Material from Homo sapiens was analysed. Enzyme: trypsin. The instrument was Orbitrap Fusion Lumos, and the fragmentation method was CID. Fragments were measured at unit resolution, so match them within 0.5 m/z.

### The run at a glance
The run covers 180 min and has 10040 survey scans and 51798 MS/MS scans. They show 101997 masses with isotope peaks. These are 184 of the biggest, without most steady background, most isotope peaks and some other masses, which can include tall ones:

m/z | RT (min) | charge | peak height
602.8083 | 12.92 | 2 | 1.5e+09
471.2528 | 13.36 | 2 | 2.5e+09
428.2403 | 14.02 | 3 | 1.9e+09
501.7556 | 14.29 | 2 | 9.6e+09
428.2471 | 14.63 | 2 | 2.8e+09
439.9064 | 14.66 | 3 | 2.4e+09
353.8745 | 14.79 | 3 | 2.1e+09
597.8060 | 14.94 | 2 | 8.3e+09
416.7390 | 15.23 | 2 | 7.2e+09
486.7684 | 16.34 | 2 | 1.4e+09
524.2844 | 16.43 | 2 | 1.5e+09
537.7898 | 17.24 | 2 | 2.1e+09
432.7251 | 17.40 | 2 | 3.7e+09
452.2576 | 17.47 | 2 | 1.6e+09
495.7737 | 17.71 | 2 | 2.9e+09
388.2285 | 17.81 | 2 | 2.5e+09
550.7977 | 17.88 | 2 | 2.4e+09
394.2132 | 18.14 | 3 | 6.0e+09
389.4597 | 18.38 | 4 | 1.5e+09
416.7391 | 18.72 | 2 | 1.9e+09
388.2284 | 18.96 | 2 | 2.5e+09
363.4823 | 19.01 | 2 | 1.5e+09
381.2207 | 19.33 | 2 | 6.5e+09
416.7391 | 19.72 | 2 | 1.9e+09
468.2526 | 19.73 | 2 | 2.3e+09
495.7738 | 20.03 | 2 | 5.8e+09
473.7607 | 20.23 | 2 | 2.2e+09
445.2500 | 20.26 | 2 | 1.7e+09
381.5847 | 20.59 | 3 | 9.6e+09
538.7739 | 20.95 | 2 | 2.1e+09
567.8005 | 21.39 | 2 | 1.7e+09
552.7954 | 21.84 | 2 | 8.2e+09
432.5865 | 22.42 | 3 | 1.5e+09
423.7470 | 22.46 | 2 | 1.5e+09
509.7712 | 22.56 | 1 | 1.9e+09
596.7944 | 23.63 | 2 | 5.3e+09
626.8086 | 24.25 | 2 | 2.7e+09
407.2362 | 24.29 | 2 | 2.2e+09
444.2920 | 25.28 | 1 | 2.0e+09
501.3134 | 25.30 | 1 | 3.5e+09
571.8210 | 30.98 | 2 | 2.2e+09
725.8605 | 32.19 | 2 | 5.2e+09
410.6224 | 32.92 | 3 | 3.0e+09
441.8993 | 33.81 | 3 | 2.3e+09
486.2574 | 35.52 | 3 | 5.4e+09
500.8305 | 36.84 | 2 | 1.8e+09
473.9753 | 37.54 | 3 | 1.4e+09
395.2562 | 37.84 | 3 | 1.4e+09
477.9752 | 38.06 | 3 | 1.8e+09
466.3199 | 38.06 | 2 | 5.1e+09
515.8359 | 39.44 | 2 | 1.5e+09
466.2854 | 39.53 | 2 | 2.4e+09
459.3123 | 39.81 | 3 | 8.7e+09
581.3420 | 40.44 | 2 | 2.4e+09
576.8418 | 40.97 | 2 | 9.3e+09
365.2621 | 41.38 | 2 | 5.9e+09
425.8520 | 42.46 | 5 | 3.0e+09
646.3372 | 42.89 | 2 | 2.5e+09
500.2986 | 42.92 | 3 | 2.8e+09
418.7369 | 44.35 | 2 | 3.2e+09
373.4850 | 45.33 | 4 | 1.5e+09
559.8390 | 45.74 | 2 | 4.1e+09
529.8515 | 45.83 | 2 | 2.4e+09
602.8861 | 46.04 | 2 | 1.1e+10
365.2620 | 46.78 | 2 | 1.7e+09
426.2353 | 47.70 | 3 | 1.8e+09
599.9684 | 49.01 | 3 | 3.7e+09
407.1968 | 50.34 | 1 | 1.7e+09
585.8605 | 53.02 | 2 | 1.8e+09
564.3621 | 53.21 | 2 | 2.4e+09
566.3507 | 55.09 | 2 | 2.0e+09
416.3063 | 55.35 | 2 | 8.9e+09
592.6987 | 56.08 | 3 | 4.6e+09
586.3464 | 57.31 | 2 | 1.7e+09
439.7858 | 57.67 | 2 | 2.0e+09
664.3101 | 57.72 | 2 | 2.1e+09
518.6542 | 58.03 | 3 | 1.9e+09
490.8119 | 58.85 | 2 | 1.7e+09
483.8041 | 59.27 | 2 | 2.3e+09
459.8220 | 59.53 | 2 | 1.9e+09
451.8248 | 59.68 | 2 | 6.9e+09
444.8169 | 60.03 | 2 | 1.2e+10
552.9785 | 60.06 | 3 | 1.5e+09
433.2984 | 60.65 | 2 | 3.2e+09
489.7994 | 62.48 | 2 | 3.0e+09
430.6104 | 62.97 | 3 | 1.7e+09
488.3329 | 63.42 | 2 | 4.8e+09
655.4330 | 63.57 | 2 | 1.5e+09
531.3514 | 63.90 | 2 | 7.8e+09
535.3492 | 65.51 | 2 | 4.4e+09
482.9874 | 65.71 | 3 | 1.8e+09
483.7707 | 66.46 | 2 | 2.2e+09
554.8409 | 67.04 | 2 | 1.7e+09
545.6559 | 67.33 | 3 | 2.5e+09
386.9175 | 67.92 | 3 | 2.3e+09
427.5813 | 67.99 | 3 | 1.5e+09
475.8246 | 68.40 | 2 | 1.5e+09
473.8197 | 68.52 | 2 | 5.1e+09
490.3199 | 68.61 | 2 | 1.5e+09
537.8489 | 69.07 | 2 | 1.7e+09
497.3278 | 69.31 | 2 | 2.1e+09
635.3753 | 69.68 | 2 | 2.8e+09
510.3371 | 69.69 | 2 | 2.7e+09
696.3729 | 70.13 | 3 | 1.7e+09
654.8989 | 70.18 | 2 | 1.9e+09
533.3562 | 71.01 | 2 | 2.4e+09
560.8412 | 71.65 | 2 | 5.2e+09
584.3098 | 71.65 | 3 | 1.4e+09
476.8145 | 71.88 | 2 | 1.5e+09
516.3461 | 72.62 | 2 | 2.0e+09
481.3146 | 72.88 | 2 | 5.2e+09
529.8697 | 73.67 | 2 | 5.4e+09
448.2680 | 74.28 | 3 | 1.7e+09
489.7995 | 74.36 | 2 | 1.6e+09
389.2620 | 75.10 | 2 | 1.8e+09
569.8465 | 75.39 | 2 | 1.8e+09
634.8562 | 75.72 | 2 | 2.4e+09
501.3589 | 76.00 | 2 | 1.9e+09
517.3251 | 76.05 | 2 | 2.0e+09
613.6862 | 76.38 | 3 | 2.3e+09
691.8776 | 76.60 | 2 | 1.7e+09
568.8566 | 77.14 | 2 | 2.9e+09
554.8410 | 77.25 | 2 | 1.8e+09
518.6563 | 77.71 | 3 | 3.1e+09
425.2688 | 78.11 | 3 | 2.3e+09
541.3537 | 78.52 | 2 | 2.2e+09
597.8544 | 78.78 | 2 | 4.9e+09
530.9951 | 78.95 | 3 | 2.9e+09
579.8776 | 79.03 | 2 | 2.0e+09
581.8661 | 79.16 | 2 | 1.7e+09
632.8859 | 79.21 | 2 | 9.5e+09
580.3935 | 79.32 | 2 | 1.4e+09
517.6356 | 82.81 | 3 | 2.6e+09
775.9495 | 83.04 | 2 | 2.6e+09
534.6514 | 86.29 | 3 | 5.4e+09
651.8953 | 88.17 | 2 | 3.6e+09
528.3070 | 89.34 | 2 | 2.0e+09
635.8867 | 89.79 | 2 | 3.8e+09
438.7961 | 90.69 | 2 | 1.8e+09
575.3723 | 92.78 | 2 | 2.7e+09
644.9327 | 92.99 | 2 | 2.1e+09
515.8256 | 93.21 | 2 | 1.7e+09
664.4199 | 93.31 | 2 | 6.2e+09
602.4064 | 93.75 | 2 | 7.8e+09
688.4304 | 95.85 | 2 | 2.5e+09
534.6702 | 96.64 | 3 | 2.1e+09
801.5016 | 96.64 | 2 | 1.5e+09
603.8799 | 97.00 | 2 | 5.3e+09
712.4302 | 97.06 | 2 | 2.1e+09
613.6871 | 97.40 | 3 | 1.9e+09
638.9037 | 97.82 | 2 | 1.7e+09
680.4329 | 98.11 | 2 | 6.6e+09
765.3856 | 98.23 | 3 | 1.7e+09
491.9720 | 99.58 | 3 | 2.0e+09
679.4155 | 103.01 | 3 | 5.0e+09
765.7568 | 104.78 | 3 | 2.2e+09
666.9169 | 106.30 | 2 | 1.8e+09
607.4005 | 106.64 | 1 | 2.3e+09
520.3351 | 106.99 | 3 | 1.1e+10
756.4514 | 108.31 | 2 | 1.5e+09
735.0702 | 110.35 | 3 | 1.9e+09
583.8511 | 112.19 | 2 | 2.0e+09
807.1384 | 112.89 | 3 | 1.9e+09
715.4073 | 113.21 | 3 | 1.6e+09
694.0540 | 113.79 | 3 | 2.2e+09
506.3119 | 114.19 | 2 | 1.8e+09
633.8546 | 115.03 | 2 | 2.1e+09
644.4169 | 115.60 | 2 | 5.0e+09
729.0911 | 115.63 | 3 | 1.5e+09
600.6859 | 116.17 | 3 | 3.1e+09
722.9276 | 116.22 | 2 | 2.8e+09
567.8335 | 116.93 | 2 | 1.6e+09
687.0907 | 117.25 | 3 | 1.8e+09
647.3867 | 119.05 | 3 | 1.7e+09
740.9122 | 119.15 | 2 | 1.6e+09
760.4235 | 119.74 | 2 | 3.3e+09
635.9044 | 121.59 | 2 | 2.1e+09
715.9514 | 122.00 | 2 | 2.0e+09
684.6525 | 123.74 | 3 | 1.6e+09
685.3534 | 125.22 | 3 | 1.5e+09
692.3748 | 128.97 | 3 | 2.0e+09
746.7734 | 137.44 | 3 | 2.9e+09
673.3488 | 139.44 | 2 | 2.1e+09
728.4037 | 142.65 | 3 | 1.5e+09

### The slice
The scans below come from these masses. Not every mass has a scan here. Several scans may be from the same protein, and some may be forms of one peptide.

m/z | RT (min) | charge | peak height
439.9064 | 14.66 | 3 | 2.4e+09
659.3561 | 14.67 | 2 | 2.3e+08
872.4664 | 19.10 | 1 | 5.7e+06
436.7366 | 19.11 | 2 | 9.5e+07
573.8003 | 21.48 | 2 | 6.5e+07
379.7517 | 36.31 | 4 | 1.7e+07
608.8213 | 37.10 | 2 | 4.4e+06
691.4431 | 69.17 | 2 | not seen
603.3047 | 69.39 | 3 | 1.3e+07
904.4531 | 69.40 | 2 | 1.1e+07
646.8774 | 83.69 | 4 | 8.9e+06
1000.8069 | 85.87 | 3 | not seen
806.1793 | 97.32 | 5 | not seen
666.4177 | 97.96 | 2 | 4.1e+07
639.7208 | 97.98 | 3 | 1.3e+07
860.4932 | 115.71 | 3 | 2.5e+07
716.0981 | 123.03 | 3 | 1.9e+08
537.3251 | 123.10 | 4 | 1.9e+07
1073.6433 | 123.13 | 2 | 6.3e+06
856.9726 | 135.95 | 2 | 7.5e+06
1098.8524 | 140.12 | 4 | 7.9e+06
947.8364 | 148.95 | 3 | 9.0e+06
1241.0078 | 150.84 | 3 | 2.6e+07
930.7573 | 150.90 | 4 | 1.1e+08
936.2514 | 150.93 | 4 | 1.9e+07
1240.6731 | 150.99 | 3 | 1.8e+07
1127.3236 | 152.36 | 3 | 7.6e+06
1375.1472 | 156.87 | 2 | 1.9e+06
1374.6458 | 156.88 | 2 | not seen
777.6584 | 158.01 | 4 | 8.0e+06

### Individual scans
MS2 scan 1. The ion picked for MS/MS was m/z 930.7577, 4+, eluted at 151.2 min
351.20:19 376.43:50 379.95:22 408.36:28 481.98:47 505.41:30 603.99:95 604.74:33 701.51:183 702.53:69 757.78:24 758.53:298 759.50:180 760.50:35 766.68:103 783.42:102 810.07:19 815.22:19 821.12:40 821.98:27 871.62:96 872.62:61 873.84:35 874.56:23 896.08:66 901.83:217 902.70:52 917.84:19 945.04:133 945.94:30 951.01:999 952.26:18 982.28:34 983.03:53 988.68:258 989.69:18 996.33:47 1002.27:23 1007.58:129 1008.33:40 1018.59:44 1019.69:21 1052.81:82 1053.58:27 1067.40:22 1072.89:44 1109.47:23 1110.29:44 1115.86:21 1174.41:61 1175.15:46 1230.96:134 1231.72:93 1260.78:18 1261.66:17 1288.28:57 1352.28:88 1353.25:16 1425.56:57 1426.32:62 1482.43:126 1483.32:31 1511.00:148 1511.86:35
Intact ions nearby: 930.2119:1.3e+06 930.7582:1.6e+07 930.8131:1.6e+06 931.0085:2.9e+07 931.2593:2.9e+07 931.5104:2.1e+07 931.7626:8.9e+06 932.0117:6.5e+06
Interpretation: [TMT6plex]-K[TMT6plex]EVFPFPEVSQDELNEINQFLGPVEK[TMT6plex], firm, 99%
Source protein: Complex I assembly factor ACAD9, mitochondrial (ACAD9, Q9H845)
Assignments: 376.43 (y1), 379.95 (y5²⁺), 408.36 (b3²⁺), 481.98 (b4²⁺), 505.41 (y2), 603.99 (b6²⁺), 701.51 (y4), 702.53 (y4 iso1), 758.53 (y5), 759.50 (y5 iso1), 766.68 (b9²⁺), 871.62 (y6), 872.62 (y6 iso1), 996.33 (b13²⁺), 1018.59 (y7), 1019.69 (y7 iso1), 1052.81 (b14²⁺), 1174.41 (b16²⁺), 1230.96 (b17²⁺), 1260.78 (y9), 1261.66 (y9 iso1), 1425.56 (b20²⁺)

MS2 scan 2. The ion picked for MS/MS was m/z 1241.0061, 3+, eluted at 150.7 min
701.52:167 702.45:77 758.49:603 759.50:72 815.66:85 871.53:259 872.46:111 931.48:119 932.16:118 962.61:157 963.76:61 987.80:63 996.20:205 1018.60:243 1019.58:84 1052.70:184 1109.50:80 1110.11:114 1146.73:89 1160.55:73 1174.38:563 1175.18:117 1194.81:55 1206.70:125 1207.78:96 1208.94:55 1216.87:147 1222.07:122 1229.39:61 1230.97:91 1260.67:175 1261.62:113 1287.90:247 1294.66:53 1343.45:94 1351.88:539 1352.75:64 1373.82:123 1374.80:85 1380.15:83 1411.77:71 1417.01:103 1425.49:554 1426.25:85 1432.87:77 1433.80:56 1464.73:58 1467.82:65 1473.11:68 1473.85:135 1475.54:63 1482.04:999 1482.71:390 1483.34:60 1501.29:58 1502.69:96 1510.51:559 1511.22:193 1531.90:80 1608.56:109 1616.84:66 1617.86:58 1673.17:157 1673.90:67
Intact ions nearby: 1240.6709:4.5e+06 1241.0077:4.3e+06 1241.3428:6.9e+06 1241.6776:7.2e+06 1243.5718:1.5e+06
Interpretation: [TMT6plex]-K[TMT6plex]EVFPFPEVSQDELNEINQFLGPVEK[TMT6plex] via the M+1 peak, good, 85%; [TMT6plex]-K[TMT6plex]EVFPFPEVSQDELN[Deamidated]EINQFLGPVEK[TMT6plex], speculative, 10%
Source protein: Complex I assembly factor ACAD9, mitochondrial (ACAD9, Q9H845)
Assignments (best match): 701.52 (y4), 702.45 (y4 iso1), 758.49 (y5), 759.50 (y5 iso1), 815.66 (b3), 871.53 (y6), 872.46 (y6 iso1), 931.48 (b12²⁺), 962.61 (b4), 963.76 (b4 iso1), 996.20 (b13²⁺), 1018.60 (y7), 1019.58 (y7 iso1), 1052.70 (b14²⁺), 1109.50 (b15²⁺), 1146.73 (y8), 1174.38 (b16²⁺), 1206.70 (b6), 1207.78 (b6 iso1), 1230.97 (b17²⁺), 1260.67 (y9), 1261.62 (y9 iso1), 1287.90 (b18²⁺), 1351.88 (b19²⁺), 1373.82 (y10), 1374.80 (y10 iso1), 1380.15 (y22²⁺), 1425.49 (b20²⁺), 1432.87 (b8), 1433.80 (b8 iso1), 1482.04 (b21²⁺), 1501.29 (b22-H2O²⁺), 1502.69 (y24²⁺ or y11), 1510.51 (b22²⁺), 1531.90 (b9), 1608.56 (b24²⁺), 1616.84 (y12), 1617.86 (y12 iso1), 1673.17 (b25²⁺)

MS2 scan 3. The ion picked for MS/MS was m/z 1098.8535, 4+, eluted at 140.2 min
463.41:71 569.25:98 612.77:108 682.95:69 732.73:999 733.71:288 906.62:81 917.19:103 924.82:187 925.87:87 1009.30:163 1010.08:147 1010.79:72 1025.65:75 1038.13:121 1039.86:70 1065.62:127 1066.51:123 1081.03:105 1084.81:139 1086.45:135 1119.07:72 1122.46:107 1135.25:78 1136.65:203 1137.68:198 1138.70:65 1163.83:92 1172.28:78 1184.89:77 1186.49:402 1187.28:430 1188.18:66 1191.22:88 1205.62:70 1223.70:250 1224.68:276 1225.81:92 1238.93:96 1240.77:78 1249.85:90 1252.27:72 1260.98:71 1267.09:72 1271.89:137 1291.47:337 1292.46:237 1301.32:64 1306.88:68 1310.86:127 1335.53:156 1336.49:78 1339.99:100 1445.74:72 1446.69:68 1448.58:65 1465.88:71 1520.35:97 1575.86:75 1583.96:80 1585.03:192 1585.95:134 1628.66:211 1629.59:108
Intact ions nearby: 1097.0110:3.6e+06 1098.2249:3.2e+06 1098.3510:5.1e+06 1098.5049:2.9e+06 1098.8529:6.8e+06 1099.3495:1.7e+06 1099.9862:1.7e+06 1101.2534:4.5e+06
Interpretation: [TMT6plex]-APPLTRPMSLAVPGLTGGAGPAEPLSPAMSISPQATYLSK[TMT6plex] via the M+2 peak, good, 90%
Source protein: Isoform 2 of NHS-like protein 3 (NHSL3, Q9P206-2) (or a close relative)
Assignments: 463.41 (y2), 682.95 (b11²⁺), 732.73 (b12²⁺), 1009.30 (b19²⁺), 1010.79 (y17²⁺), 1065.62 (a8), 1086.45 (b21²⁺), 1136.65 (y8), 1186.49 (b23²⁺), 1187.28 (y21²⁺), 1205.62 (y9-H2O), 1223.70 (y9), 1291.47 (b25²⁺), 1445.74 (b12-H2O), 1446.69 (b12-H2O iso1)

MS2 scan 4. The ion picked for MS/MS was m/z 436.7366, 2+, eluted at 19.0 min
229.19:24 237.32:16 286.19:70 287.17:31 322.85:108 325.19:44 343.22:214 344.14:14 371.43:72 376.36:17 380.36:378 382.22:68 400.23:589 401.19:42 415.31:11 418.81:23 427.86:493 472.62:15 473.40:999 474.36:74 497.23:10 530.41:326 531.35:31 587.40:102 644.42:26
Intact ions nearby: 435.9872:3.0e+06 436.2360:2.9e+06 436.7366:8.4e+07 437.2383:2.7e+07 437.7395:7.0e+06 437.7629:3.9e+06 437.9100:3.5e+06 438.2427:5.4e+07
Interpretation: [Acetyl]-ADGGGPK[TMT6plex], firm, 99%
Source protein: Transmembrane protein 245 (TMEM245, Q9H330)
Assignments: 229.19 (b2), 286.19 (b3), 322.85 (y5²⁺), 325.19 (b4-H2O), 343.22 (b4), 371.43 (y6-H2O²⁺), 376.36 (y1), 380.36 (y6²⁺), 382.22 (b5-H2O), 400.23 (b5), 401.19 (b5 iso1), 427.86 (parent-H2O²⁺), 473.40 (y2), 474.36 (y2 iso1), 497.23 (b6), 530.41 (y3), 531.35 (y3 iso1), 587.40 (y4), 644.42 (y5)

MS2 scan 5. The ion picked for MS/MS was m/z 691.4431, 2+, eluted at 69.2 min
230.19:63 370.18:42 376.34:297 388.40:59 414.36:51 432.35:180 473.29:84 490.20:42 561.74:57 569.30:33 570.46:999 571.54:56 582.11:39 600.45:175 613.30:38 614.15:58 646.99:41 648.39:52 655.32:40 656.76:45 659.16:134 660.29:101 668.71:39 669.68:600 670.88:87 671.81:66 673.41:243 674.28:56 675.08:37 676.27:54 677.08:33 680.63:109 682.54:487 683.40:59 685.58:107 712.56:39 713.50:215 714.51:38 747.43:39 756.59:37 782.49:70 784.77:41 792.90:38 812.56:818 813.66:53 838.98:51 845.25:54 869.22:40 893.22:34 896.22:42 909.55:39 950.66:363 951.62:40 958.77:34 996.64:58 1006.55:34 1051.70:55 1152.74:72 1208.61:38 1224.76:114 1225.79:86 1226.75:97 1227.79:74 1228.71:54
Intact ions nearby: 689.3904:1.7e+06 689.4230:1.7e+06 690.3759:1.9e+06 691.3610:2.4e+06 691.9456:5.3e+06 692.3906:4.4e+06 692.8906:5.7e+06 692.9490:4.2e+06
Interpretation: [TMT6plex]-TTPAIVPPK[TMT6plex], firm, 99%
Source protein: Probable helicase senataxin (SETX, Q7Z333)
Assignments: 376.34 (y1), 414.36 (b2-H2O), 432.35 (b2), 473.29 (y2), 570.46 (y3), 571.54 (y3 iso1), 600.45 (b4), 669.68 (y4), 682.54 (parent-H2O²⁺), 685.58 (a5), 713.50 (b5), 714.51 (b5 iso1), 782.49 (y5), 812.56 (b6), 813.66 (b6 iso1), 909.55 (b7), 950.66 (y7), 951.62 (y7 iso1), 1006.55 (b8), 1051.70 (y8)

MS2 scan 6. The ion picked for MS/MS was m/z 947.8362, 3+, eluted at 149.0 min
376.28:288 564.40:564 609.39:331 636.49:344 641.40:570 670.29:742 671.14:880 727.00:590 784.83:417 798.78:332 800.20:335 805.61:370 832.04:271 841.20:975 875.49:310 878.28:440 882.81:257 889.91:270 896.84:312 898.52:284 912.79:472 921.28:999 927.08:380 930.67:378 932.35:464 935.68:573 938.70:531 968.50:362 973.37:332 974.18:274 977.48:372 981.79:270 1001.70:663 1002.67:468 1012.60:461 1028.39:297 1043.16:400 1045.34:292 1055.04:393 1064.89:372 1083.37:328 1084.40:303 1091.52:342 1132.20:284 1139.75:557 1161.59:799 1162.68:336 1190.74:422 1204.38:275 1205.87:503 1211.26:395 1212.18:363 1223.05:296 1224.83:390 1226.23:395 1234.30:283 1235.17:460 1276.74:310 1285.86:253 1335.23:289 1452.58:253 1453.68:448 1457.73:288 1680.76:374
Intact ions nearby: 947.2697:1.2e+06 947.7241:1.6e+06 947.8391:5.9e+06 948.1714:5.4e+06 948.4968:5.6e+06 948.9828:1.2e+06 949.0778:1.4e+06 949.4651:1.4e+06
Interpretation: [TMT6plex]-MFMSELSGNIIDIC[Carbamidomethyl]PVGALTSK[TMT6plex], good, 90%
Source protein: NADH-ubiquinone oxidoreductase 75 kDa subunit, mitochondrial (NDUFS1, P28331)
Assignments: 376.28 (y1), 564.40 (y3), 727.00 (b11²⁺), 784.83 (b12²⁺), 805.61 (y6), 832.04 (b13-H2O²⁺), 841.20 (b13²⁺), 921.28 (b14²⁺), 968.50 (b6), 1001.70 (y8), 1002.67 (y8 iso1), 1083.37 (b18²⁺), 1139.75 (b19²⁺), 1161.59 (y9), 1162.68 (y9 iso1), 1224.83 (b21-H2O²⁺), 1452.58 (b11), 1680.76 (b13)

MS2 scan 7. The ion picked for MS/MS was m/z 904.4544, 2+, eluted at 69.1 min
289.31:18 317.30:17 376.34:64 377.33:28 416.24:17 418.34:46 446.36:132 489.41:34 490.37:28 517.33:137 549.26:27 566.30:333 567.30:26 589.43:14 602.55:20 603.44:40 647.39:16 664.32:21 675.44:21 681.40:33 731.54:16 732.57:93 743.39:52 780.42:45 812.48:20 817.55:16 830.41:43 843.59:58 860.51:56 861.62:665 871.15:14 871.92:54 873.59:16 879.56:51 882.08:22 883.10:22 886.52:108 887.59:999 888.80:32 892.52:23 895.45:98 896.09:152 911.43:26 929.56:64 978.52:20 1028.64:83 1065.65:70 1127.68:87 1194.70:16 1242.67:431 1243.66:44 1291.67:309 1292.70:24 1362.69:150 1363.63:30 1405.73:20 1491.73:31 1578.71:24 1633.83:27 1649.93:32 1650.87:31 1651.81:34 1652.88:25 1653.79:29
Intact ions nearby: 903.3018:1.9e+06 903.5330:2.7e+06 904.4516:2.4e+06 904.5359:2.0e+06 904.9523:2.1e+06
Interpretation: [TMT6plex]-SEAPESVVVDYNNR, firm, 99%
Source protein: Zinc finger and BTB domain-containing protein 10 (ZBTB10, Q96DT7)
Assignments: 317.30 (b1), 418.34 (a2), 446.36 (b2), 489.41 (a3), 517.33 (b3), 549.26 (y4-NH3), 566.30 (y4), 567.30 (y4 iso1), 664.32 (y5-NH3), 681.40 (y5), 743.39 (b5), 780.42 (y6), 812.48 (b6-H2O), 830.41 (b6), 879.56 (y7), 895.45 (parent-H2O²⁺), 911.43 (b7-H2O), 929.56 (b7), 978.52 (y8), 1028.64 (b8), 1065.65 (y9), 1127.68 (b9), 1242.67 (b10), 1243.66 (b10 iso1), 1291.67 (y11), 1292.70 (y11 iso1), 1362.69 (y12), 1363.63 (y12 iso1), 1405.73 (b11), 1491.73 (y13), 1633.83 (b13)

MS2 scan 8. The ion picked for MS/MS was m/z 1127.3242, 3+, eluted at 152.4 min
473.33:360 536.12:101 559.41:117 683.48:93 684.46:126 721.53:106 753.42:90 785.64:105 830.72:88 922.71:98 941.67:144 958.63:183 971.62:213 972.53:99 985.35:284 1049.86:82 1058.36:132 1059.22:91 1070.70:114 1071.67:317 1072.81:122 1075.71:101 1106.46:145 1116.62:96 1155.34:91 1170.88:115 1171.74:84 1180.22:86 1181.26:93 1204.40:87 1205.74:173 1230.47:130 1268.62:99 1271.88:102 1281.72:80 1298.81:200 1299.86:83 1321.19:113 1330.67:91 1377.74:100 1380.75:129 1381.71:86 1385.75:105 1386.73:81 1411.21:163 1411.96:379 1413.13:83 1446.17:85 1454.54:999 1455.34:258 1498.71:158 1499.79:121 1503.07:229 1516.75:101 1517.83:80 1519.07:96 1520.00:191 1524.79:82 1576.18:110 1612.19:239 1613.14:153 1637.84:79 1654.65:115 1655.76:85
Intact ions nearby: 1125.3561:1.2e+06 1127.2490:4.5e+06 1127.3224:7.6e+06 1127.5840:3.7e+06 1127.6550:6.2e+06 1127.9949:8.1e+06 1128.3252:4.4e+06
Interpretation: [TMT6plex]-ISEPEADVESVLGVSNLLQVLQK[TMT6plex]PK[TMT6plex], firm, 99%
Source protein: E3 ubiquitin-protein ligase listerin (LTN1, O94822)
Assignments: 473.33 (y2), 559.41 (b3), 830.72 (y3), 941.67 (y13²⁺ or y4-NH3), 958.63 (y4), 971.62 (b7), 972.53 (b7 iso1), 985.35 (b17²⁺), 1071.67 (y5), 1072.81 (y5 iso1), 1155.34 (b20²⁺), 1170.88 (y6), 1171.74 (y6 iso1), 1205.74 (y18²⁺), 1268.62 (b10-H2O), 1281.72 (y7-NH3), 1298.81 (y7), 1299.86 (y7 iso1), 1385.75 (b11), 1386.73 (b11 iso1), 1411.21 (y22²⁺), 1411.96 (y8), 1413.13 (y8 iso1), 1454.54 (b23²⁺), 1498.71 (b12), 1499.79 (b12 iso1), 1503.07 (b24²⁺), 1637.84 (b14-NH3)

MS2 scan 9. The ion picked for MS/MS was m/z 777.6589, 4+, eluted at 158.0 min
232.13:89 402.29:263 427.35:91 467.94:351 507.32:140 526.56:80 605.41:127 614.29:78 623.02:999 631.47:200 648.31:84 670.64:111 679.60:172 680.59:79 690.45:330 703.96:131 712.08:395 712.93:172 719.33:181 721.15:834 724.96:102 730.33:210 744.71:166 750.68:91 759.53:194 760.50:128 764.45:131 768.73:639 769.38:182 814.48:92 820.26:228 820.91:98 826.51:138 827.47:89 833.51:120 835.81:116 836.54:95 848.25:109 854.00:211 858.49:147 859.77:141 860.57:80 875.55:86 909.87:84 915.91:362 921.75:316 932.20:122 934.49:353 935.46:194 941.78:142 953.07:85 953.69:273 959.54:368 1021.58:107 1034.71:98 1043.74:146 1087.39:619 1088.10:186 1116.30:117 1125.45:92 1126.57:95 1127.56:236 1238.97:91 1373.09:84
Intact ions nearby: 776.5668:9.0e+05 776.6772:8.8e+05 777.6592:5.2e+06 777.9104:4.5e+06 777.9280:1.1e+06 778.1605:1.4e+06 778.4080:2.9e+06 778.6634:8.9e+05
Interpretation: [TMT6plex]-EFVGGNTPNVLTLVDNWYQVTQGIGR via the M+1 peak, firm, 98%
Source protein: Apolipoprotein L2 (APOL2, Q9BQE5)
Assignments: 232.13 (y2), 402.29 (y4), 467.94 (b7²⁺), 605.41 (b3), 614.29 (y6-NH3), 623.02 (b10²⁺), 631.47 (y6), 719.33 (b5), 730.33 (y7), 768.73 (y13²⁺), 833.51 (b6), 858.49 (y8), 875.55 (y15²⁺), 932.20 (y16²⁺), 934.49 (b7), 935.46 (b7 iso1), 941.78 (b16-H2O²⁺), 1021.58 (y9), 1034.71 (b17-H2O²⁺), 1043.74 (b17²⁺), 1087.39 (y19²⁺), 1116.30 (b18-H2O²⁺), 1125.45 (b18²⁺), 1127.56 (b9-H2O), 1238.97 (b20²⁺)

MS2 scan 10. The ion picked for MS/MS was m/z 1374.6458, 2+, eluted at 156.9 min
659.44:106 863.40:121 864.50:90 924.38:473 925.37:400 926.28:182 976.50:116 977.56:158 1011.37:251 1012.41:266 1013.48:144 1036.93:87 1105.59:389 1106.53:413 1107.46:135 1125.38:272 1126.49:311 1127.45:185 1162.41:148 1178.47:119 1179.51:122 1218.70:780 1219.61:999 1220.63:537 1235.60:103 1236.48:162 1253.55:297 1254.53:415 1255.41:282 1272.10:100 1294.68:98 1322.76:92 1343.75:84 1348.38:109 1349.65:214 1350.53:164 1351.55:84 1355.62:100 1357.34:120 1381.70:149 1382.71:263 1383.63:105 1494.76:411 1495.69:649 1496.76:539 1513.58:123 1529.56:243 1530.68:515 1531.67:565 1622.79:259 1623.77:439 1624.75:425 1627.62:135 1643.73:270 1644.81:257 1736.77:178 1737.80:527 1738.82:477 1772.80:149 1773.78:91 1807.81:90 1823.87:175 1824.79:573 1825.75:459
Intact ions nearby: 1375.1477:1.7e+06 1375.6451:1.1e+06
Interpretation: [TMT6plex]-DWQGFLELYLQNSPEAC[Carbamidomethyl]DYGL via the M+1 peak, fair, 80%; [TMT6plex]-DWQGFLELYLQN[Deamidated]SPEAC[Carbamidomethyl]DYGL, speculative, 10%; [TMT6plex]-DWQGFLELYLQ[Deamidated]NSPEAC[Carbamidomethyl]DYGL, speculative, 5%
Source protein: Glutathione S-transferase omega-1 (GSTO1, P78417)
Assignments (best match): 659.44 (b3), 863.40 (b5), 924.38 (y8), 976.50 (b6), 1011.37 (y9), 1105.59 (b7), 1125.38 (y10), 1218.70 (b8), 1236.48 (y11-NH3), 1253.55 (y11), 1381.70 (b9), 1494.76 (b10), 1529.56 (y13), 1622.79 (b11), 1736.77 (b12), 1823.87 (b13)

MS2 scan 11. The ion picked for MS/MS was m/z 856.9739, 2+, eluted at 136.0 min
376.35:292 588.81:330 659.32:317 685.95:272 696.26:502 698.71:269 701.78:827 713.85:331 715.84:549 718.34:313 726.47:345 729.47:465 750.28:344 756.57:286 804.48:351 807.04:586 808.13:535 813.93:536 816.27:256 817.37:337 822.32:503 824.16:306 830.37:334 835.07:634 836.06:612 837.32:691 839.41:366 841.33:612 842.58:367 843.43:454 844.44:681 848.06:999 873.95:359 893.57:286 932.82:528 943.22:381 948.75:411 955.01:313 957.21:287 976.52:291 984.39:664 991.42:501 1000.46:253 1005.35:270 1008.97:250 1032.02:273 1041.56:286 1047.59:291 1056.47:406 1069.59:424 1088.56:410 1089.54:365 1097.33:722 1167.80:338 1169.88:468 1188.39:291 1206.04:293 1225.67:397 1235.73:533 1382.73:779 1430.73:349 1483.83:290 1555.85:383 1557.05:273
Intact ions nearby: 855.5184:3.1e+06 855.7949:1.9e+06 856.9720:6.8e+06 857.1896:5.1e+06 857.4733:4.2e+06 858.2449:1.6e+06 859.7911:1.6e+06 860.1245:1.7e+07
Interpretation: [TMT6plex]-TFFTEELQLSIR, firm, 99%
Source protein: E3 ubiquitin-protein ligase listerin (LTN1, O94822)
Assignments: 726.47 (b4), 729.47 (y6), 837.32 (b5-H2O), 848.06 (parent-H2O²⁺), 984.39 (b6), 1088.56 (y9), 1225.67 (b8), 1235.73 (y10), 1382.73 (y11)

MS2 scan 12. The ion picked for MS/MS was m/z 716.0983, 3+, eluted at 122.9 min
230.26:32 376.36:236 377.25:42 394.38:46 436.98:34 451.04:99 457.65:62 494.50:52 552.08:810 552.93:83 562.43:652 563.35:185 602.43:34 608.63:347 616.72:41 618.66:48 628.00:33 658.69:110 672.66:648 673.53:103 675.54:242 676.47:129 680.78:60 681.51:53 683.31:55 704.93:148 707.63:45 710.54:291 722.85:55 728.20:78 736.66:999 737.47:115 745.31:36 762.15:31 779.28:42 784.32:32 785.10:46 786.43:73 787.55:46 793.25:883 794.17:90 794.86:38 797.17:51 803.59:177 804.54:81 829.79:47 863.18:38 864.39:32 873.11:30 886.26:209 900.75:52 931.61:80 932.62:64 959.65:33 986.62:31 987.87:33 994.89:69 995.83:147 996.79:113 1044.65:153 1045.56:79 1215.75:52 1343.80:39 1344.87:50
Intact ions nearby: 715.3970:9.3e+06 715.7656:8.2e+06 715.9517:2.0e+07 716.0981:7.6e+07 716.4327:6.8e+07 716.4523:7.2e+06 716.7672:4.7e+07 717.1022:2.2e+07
Interpretation: [TMT6plex]-K[TMT6plex]EAISDLQQLWK[TMT6plex], firm, 99%
Source protein: Signal recognition particle subunit SRP72 (SRP72, O76094)
Assignments: 376.36 (y1), 377.25 (y1 iso1), 394.38 (b3²⁺), 451.04 (b4²⁺), 494.50 (b5²⁺), 552.08 (b6²⁺), 562.43 (y2), 563.35 (y2 iso1), 608.63 (b7²⁺), 672.66 (b8²⁺), 675.54 (y3), 676.47 (y3 iso1), 710.54 (parent-H2O³⁺), 736.66 (b9²⁺), 793.25 (b10²⁺), 803.59 (y4), 804.54 (y4 iso1), 886.26 (b11²⁺), 900.75 (b4), 931.61 (y5), 959.65 (a5), 1044.65 (y6), 1045.56 (y6 iso1), 1215.75 (b7), 1343.80 (b8)

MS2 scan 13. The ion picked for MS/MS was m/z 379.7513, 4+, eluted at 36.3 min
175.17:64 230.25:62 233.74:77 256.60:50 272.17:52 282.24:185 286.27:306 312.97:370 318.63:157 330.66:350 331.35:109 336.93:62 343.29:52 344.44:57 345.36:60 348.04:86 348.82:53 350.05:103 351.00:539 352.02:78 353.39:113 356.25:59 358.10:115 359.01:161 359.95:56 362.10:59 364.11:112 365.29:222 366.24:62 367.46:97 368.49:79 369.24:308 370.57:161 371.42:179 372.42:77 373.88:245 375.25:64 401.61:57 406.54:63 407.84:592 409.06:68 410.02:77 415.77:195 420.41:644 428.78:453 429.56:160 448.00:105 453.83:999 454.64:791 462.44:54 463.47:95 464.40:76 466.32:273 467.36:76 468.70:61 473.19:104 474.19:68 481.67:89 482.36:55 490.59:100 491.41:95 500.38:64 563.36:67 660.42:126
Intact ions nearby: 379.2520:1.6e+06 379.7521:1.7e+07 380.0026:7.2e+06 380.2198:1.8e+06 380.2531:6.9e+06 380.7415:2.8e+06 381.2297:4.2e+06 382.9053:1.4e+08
Interpretation: [TMT6plex]-LK[TMT6plex]RPPPPPR, firm, 99%
Source protein: Isoform 2 of NHS-like protein 3 (NHSL3, Q9P206-2) (or a close relative)
Assignments: 175.17 (y1), 233.74 (y4²⁺), 272.17 (y2), 282.24 (y5²⁺), 330.66 (y6²⁺), 343.29 (b1), 351.00 (b2²⁺ or b5³⁺), 369.24 (y3), 428.78 (b3²⁺), 466.32 (y4), 467.36 (y4 iso1), 563.36 (y5), 660.42 (y6)

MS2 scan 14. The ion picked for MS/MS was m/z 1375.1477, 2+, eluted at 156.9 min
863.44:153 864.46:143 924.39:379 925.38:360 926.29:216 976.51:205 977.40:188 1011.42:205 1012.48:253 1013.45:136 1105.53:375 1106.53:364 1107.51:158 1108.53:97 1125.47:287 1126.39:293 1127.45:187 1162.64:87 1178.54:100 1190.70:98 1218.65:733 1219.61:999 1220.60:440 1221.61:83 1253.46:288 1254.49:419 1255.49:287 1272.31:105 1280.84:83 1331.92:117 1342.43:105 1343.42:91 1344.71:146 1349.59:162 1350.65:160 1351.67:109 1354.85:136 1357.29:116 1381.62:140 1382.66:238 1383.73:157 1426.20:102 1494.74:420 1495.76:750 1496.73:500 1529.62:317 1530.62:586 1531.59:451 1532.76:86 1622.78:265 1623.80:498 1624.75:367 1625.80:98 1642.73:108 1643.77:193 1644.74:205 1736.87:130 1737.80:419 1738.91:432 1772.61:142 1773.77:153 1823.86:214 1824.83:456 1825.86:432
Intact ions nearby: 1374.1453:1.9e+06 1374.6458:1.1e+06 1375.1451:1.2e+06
Interpretation: [TMT6plex]-DWQGFLELYLQNSPEAC[Carbamidomethyl]DYGL via the M+2 peak, good, 85%; something else, speculative, 15%
Source protein: Glutathione S-transferase omega-1 (GSTO1, P78417)
Assignments: 863.44 (b5), 924.39 (y8), 976.51 (b6), 1011.42 (y9), 1105.53 (b7), 1125.47 (y10), 1190.70 (a8), 1218.65 (b8), 1253.46 (y11), 1349.59 (y12-NH3), 1350.65 (y12-NH3 iso1), 1381.62 (b9), 1494.74 (b10), 1529.62 (y13), 1622.78 (b11), 1642.73 (y14), 1736.87 (b12), 1823.86 (b13)

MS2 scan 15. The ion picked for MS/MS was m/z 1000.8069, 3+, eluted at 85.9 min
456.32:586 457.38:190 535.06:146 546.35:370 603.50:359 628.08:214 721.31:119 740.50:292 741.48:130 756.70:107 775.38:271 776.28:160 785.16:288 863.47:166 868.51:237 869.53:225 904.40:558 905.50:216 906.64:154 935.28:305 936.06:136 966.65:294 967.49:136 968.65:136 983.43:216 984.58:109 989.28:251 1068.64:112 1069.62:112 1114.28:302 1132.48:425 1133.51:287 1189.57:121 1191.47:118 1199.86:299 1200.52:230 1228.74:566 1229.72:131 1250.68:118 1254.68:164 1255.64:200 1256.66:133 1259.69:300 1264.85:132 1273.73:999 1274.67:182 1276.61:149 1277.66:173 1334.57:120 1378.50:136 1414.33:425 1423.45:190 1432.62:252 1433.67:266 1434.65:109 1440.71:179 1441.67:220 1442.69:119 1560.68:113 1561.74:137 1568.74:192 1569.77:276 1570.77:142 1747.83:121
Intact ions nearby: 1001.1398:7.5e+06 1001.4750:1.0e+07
Interpretation: [TMT6plex]-SGGDGGDEVEGSGVGAGEGETVQHFPLAR, firm, 99%
Source protein: Zinc finger and BTB domain-containing protein 10 (ZBTB10, Q96DT7)
Assignments: 456.32 (y4), 457.38 (y4 iso1), 535.06 (y9²⁺), 546.35 (b4), 603.50 (y5), 628.08 (y11²⁺), 740.50 (y6), 741.48 (y6 iso1), 756.70 (y14²⁺), 775.38 (b7), 776.28 (b7 iso1), 785.16 (y15²⁺), 868.51 (y7), 904.40 (b8), 905.50 (b8 iso1), 935.28 (y19²⁺), 1068.64 (y9), 1132.48 (b10), 1133.51 (b10 iso1), 1189.57 (b11), 1199.86 (y24²⁺ or b24²⁺), 1254.68 (y11), 1276.61 (b12), 1378.50 (b27²⁺), 1432.62 (b14), 1433.67 (b14 iso1), 1440.71 (y13), 1560.68 (b16), 1561.74 (b16 iso1), 1568.74 (y15)

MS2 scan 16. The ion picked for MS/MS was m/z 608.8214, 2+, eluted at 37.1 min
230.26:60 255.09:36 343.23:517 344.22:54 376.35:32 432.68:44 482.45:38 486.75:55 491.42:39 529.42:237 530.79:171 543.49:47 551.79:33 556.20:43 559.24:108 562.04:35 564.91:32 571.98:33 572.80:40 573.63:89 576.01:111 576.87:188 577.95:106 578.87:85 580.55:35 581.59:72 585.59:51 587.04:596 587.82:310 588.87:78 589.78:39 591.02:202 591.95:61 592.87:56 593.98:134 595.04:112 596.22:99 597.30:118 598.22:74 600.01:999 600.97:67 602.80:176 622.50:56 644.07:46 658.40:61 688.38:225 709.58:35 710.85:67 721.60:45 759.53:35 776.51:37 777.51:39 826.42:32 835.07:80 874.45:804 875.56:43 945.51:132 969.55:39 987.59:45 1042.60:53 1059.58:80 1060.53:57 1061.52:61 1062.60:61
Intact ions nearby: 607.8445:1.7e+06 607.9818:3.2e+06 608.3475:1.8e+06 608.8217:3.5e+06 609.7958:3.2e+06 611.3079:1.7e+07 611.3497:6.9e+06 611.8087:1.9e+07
Interpretation: [TMT6plex]-ALDETDAPR, firm, 99%
Source protein: Protocadherin alpha-4 (PCDHA4, Q9UN74) (or a close relative)
Assignments: 255.09 (y2-NH3), 343.23 (y3), 529.42 (b3), 559.24 (y5), 600.01 (parent-H2O²⁺), 658.40 (b4), 688.38 (y6), 759.53 (b5), 874.45 (b6), 875.56 (b6 iso1), 945.51 (b7), 1042.60 (b8)

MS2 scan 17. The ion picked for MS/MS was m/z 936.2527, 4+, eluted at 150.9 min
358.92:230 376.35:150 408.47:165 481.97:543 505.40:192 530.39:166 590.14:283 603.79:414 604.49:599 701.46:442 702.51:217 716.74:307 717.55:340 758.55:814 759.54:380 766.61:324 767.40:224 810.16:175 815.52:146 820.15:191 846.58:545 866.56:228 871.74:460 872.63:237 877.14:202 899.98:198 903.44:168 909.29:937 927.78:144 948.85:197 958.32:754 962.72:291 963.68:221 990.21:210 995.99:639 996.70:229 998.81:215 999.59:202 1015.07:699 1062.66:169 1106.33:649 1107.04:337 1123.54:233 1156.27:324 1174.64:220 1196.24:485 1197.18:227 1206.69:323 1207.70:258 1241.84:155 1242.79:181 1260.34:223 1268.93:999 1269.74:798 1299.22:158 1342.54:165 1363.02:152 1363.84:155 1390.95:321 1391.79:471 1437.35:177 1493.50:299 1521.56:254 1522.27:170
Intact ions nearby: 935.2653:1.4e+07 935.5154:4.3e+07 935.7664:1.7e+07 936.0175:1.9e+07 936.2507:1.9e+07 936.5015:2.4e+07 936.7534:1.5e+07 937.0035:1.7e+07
Against scan 1, this peptide measures about 21.98 Da heavier. Recurring here: scan 1's b4²⁺, b9²⁺, b13²⁺, y1, y2, y4, y5 and y6. Shifted by that mass, divided by the ion's charge: that scan's b17²⁺ to 1241.84.
Interpretation: [TMT6plex]-K[TMT6plex]EVFPFPEVSQDELNEINQFLGPVEK[TMT6plex], carrying a sodium ion in place of a proton (+21.982 Da) at an undetermined site, good, 90%
Source protein: Complex I assembly factor ACAD9, mitochondrial (ACAD9, Q9H845)
Assignments: 358.92 (b2²⁺), 376.35 (y1), 408.47 (b3²⁺), 481.97 (b4²⁺), 505.40 (y2), 530.39 (b5²⁺), 604.49 (y3), 701.46 (y4), 702.51 (y4 iso1), 716.74 (b2), 758.55 (y5), 759.54 (y5 iso1), 766.61 (b9²⁺), 810.16 (b10²⁺), 815.52 (b3), 820.15 (y12²⁺), 871.74 (y6), 872.63 (y6 iso1), 962.72 (b4), 963.68 (b4 iso1), 995.99 (b13²⁺), 998.81 (y15²⁺), 1062.66 (y16²⁺), 1106.33 (y17²⁺), 1206.69 (b6), 1207.70 (b6 iso1), 1241.84 (b17²⁺), 1242.79 (y9-H2O), 1268.93 (y20²⁺), 1342.54 (y21²⁺), 1363.02 (b19²⁺), 1390.95 (y22²⁺), 1521.56 (b22²⁺)

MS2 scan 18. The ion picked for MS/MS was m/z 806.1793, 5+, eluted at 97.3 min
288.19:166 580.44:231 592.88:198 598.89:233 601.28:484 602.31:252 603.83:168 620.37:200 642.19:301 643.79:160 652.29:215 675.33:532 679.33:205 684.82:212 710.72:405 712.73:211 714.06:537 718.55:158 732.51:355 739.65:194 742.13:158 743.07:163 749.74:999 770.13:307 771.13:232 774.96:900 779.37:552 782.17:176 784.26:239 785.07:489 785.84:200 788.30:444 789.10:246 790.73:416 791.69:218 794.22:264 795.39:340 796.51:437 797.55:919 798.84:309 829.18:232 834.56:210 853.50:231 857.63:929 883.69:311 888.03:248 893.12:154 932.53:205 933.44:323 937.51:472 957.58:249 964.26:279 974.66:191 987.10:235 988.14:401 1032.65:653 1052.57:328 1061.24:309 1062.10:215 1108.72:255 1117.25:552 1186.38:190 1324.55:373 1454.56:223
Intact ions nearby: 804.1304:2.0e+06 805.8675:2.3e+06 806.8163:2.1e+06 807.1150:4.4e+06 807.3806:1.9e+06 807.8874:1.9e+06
Interpretation: [TMT6plex]-QQDMISHDELMVHEETVK[TMT6plex]NDEEQMETHER via the M+1 peak, firm, 99%
Source protein: Zinc finger protein 148 (ZNF148, Q9UQR1)
Assignments: 592.88 (b8²⁺), 601.28 (b3), 602.31 (b3 iso1), 652.29 (y10²⁺), 684.82 (b15³⁺), 714.06 (b10²⁺), 718.55 (b16³⁺), 732.51 (b4), 779.37 (b11²⁺), 784.26 (y6-H2O), 790.73 (y17³⁺), 829.18 (b12²⁺), 888.03 (y12²⁺), 932.53 (b6), 937.51 (y13²⁺), 988.14 (y14²⁺), 1052.57 (y15²⁺), 1061.24 (y24³⁺), 1117.25 (y16²⁺)

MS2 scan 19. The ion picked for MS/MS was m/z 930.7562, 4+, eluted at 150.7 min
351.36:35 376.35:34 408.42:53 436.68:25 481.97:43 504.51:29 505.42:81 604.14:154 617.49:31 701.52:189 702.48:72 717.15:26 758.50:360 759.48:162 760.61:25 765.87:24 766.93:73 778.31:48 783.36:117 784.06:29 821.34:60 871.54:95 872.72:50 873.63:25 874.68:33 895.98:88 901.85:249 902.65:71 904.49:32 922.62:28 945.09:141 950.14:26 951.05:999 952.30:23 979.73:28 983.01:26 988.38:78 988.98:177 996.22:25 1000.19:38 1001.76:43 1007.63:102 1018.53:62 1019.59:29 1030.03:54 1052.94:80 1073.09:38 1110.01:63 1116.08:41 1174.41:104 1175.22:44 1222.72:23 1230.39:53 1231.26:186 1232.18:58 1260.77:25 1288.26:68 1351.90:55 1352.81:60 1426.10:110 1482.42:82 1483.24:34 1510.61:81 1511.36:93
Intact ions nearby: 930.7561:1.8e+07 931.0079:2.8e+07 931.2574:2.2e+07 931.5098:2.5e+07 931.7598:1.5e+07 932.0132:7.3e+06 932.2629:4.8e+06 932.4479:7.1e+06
The same precursor as scan 1. Shared peaks include scan 1's b16²⁺, y1, y2, y4, y5, y6, y7 and y9.
Interpretation: [TMT6plex]-K[TMT6plex]EVFPFPEVSQDELNEINQFLGPVEK[TMT6plex], firm, 99%
Source protein: Complex I assembly factor ACAD9, mitochondrial (ACAD9, Q9H845)
Assignments: 351.36 (y4²⁺), 376.35 (y1), 408.42 (b3²⁺), 481.97 (b4²⁺), 505.42 (y2), 604.14 (b6²⁺), 701.52 (y4), 702.48 (y4 iso1), 717.15 (b8²⁺), 758.50 (y5), 759.48 (y5 iso1), 871.54 (y6), 872.72 (y6 iso1), 996.22 (b13²⁺), 1018.53 (y7), 1019.59 (y7 iso1), 1174.41 (b16²⁺), 1260.77 (y9), 1351.90 (b19²⁺), 1510.61 (b22²⁺)

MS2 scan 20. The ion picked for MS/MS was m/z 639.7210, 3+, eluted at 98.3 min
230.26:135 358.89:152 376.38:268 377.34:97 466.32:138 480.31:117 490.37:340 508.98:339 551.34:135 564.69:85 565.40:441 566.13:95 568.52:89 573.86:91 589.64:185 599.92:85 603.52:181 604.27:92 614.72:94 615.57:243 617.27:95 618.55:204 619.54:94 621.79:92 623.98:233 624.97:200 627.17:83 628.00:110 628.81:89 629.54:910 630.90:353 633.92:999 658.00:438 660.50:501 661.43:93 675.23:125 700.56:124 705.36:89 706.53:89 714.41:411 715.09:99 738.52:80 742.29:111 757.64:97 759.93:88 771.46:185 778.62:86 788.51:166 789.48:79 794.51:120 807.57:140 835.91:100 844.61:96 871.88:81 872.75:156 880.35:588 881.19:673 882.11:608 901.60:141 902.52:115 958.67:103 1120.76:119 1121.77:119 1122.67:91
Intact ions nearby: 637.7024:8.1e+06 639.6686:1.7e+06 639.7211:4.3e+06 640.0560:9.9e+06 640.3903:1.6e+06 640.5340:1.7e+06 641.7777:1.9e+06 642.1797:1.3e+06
Interpretation: [TMT6plex]-K[TMT6plex]EGWGLQGLNK[TMT6plex], firm, 99%
Source protein: Mitochondrial 2-oxodicarboxylate carrier (SLC25A21, Q9BQT8)
Assignments: 358.89 (b2²⁺), 376.38 (y1), 377.34 (y1 iso1), 490.37 (y2), 508.98 (b5²⁺), 565.40 (b6²⁺), 603.52 (y3), 629.54 (b7²⁺), 633.92 (parent-H2O³⁺), 658.00 (b8²⁺), 660.50 (y4), 661.43 (y4 iso1), 714.41 (b9²⁺), 771.46 (b10²⁺), 788.51 (y5), 789.48 (y5 iso1), 901.60 (y6), 958.67 (y7)

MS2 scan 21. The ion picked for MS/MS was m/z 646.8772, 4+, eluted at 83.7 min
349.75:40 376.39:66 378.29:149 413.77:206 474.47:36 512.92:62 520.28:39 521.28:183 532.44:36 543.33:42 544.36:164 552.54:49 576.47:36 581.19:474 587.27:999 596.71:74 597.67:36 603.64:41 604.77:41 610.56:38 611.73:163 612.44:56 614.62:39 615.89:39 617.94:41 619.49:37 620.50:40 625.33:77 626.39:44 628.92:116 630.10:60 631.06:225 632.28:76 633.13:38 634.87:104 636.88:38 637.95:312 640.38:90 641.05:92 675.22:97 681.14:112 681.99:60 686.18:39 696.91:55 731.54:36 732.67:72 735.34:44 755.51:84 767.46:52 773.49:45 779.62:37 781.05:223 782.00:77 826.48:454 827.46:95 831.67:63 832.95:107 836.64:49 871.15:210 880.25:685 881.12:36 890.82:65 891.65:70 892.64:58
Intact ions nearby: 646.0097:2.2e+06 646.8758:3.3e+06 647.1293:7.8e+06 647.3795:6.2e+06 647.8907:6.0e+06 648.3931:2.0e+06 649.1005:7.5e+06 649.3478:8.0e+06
Interpretation: [TMT6plex]-SVGAPGGAPTPALGPSAPQK[TMT6plex]PLR, firm, 99%
Source protein: Isoform 2 of NHS-like protein 3 (NHSL3, Q9P206-2) (or a close relative)
Assignments: 378.29 (b7²⁺), 413.77 (b8²⁺), 521.28 (y13³⁺), 544.36 (b4), 587.27 (y15³⁺), 640.38 (y10²⁺), 755.51 (b7), 781.05 (y13²⁺), 826.48 (b8), 827.46 (b8 iso1), 871.15 (y15-H2O²⁺), 880.25 (y15²⁺)

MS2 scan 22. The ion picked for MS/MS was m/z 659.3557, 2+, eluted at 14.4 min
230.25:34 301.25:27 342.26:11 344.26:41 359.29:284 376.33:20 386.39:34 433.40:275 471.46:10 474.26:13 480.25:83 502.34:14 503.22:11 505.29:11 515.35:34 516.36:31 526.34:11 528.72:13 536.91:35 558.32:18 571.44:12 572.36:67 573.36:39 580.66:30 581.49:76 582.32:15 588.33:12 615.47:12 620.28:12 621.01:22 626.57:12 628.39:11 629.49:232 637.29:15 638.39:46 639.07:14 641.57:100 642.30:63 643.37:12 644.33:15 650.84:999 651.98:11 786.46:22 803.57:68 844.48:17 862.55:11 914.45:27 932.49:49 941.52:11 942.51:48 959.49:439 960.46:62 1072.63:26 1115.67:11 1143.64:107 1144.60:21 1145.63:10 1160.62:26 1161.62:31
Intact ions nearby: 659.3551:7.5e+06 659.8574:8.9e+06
Interpretation: [TMT6plex]-REQSNDIAR, firm, 99%
Source protein: Chromobox protein homolog 5 (CBX5, P45973)
Assignments: 359.29 (y3), 386.39 (b1), 480.25 (b6²⁺), 515.35 (b2), 536.91 (b7²⁺), 572.36 (b8²⁺), 650.84 (parent-H2O²⁺), 786.46 (y7-NH3), 803.57 (y7), 844.48 (b5), 914.45 (y8-H2O), 932.49 (y8), 942.51 (b6-NH3), 959.49 (b6), 960.46 (b6 iso1), 1072.63 (b7), 1143.64 (b8), 1144.60 (b8 iso1)

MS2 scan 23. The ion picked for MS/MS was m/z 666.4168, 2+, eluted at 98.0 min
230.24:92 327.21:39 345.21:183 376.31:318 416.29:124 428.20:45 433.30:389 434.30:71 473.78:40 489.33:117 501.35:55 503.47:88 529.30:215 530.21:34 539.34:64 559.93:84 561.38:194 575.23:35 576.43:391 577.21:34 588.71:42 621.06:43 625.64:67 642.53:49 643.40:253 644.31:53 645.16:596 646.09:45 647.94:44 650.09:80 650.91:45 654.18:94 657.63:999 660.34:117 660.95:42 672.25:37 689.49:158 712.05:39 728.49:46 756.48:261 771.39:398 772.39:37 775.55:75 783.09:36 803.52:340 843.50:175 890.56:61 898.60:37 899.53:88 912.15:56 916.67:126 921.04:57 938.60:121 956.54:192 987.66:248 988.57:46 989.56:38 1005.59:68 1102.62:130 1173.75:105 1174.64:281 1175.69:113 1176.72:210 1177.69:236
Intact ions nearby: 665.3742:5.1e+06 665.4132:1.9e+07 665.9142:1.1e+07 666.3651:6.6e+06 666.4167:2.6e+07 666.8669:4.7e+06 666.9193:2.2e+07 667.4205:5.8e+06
Interpretation: [TMT6plex]-DALNISIK[TMT6plex], firm, 99%
Source protein: Zinc finger and BTB domain-containing protein 10 (ZBTB10, Q96DT7)
Assignments: 345.21 (b1), 376.31 (y1), 416.29 (b2), 489.33 (y2), 501.35 (a3), 529.30 (b3), 530.21 (b3 iso1), 576.43 (y3), 643.40 (b4), 644.31 (b4 iso1), 657.63 (parent-H2O²⁺), 689.49 (y4), 728.49 (a5), 756.48 (b5), 803.52 (y5), 843.50 (b6), 898.60 (y6-H2O), 899.53 (y6-NH3), 916.67 (y6), 938.60 (b7-H2O), 956.54 (b7), 987.66 (y7), 988.57 (y7 iso1)

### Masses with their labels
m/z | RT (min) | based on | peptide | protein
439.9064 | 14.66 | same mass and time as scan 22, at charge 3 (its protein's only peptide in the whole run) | [TMT6plex]-REQSNDIAR | CBX5 (rests on one peptide)
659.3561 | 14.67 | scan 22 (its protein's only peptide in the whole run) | [TMT6plex]-REQSNDIAR | CBX5 (rests on one peptide)
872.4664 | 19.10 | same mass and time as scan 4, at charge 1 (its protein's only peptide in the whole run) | [Acetyl]-ADGGGPK[TMT6plex] | TMEM245 (rests on one peptide)
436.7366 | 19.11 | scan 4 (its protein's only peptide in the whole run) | [Acetyl]-ADGGGPK[TMT6plex] | TMEM245 (rests on one peptide)
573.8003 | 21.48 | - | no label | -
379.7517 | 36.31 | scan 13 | [TMT6plex]-LK[TMT6plex]RPPPPPR | NHSL3 (or a close relative)
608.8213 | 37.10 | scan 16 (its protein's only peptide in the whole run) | [TMT6plex]-ALDETDAPR | PCDHA4 (or a close relative) (rests on one peptide)
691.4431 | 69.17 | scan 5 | [TMT6plex]-TTPAIVPPK[TMT6plex] | SETX
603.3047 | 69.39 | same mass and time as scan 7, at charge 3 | [TMT6plex]-SEAPESVVVDYNNR | ZBTB10
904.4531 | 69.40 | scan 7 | [TMT6plex]-SEAPESVVVDYNNR | ZBTB10
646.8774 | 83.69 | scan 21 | [TMT6plex]-SVGAPGGAPTPALGPSAPQK[TMT6plex]PLR | NHSL3 (or a close relative)
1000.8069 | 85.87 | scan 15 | [TMT6plex]-SGGDGGDEVEGSGVGAGEGETVQHFPLAR | ZBTB10
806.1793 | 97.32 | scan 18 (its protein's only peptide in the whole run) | [TMT6plex]-QQDMISHDELMVHEETVK[TMT6plex]NDEEQMETHER via the M+1 peak | ZNF148 (rests on one peptide)
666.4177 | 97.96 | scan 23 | [TMT6plex]-DALNISIK[TMT6plex] | ZBTB10
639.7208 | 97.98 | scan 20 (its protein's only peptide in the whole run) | [TMT6plex]-K[TMT6plex]EGWGLQGLNK[TMT6plex] | SLC25A21 (rests on one peptide)
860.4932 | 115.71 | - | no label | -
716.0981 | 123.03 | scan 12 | [TMT6plex]-K[TMT6plex]EAISDLQQLWK[TMT6plex] | SRP72
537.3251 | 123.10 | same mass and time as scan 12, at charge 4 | [TMT6plex]-K[TMT6plex]EAISDLQQLWK[TMT6plex] | SRP72
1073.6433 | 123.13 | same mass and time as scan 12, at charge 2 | [TMT6plex]-K[TMT6plex]EAISDLQQLWK[TMT6plex] | SRP72
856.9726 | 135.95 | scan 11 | [TMT6plex]-TFFTEELQLSIR | LTN1
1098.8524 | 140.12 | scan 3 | [TMT6plex]-APPLTRPMSLAVPGLTGGAGPAEPLSPAMSISPQATYLSK[TMT6plex] via the M+2 peak | NHSL3 (or a close relative)
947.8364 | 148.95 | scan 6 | [TMT6plex]-MFMSELSGNIIDIC[Carbamidomethyl]PVGALTSK[TMT6plex] | NDUFS1
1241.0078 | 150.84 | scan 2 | [TMT6plex]-K[TMT6plex]EVFPFPEVSQDELNEINQFLGPVEK[TMT6plex] via the M+1 peak | ACAD9
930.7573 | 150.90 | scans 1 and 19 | [TMT6plex]-K[TMT6plex]EVFPFPEVSQDELNEINQFLGPVEK[TMT6plex] | ACAD9
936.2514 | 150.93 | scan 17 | [TMT6plex]-K[TMT6plex]EVFPFPEVSQDELNEINQFLGPVEK[TMT6plex], carrying a sodium ion in place of a proton (+21.982 Da) at an undetermined site | ACAD9
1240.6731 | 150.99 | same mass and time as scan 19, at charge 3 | [TMT6plex]-K[TMT6plex]EVFPFPEVSQDELNEINQFLGPVEK[TMT6plex] | ACAD9
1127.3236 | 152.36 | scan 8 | [TMT6plex]-ISEPEADVESVLGVSNLLQVLQK[TMT6plex]PK[TMT6plex] | LTN1
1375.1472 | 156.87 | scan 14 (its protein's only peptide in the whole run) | [TMT6plex]-DWQGFLELYLQNSPEAC[Carbamidomethyl]DYGL via the M+2 peak | GSTO1 (rests on one peptide)
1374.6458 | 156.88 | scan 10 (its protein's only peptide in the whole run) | [TMT6plex]-DWQGFLELYLQNSPEAC[Carbamidomethyl]DYGL via the M+1 peak (uncertain) | GSTO1 (rests on one peptide)
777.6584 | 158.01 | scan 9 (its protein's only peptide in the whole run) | [TMT6plex]-EFVGGNTPNVLTLVDNWYQVTQGIGR via the M+1 peak | APOL2 (rests on one peptide)

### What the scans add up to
- Scans 3, 13 and 21: 3 peptides of Isoform 2 of NHS-like protein 3 (NHSL3, Q9P206-2). These scans cover residues 314-353, 494-502 and 891-913 of its 1094 residues. Each could also come from a close relative.
- Scans 7, 15 and 23: 3 peptides of Zinc finger and BTB domain-containing protein 10 (ZBTB10, Q96DT7). These scans cover residues 210-238 and 461-482 of its 871 residues.
- Scans 8 and 11: 2 peptides of E3 ubiquitin-protein ligase listerin (LTN1, O94822). These scans cover residues 502-526 and 1540-1551 of its 1766 residues.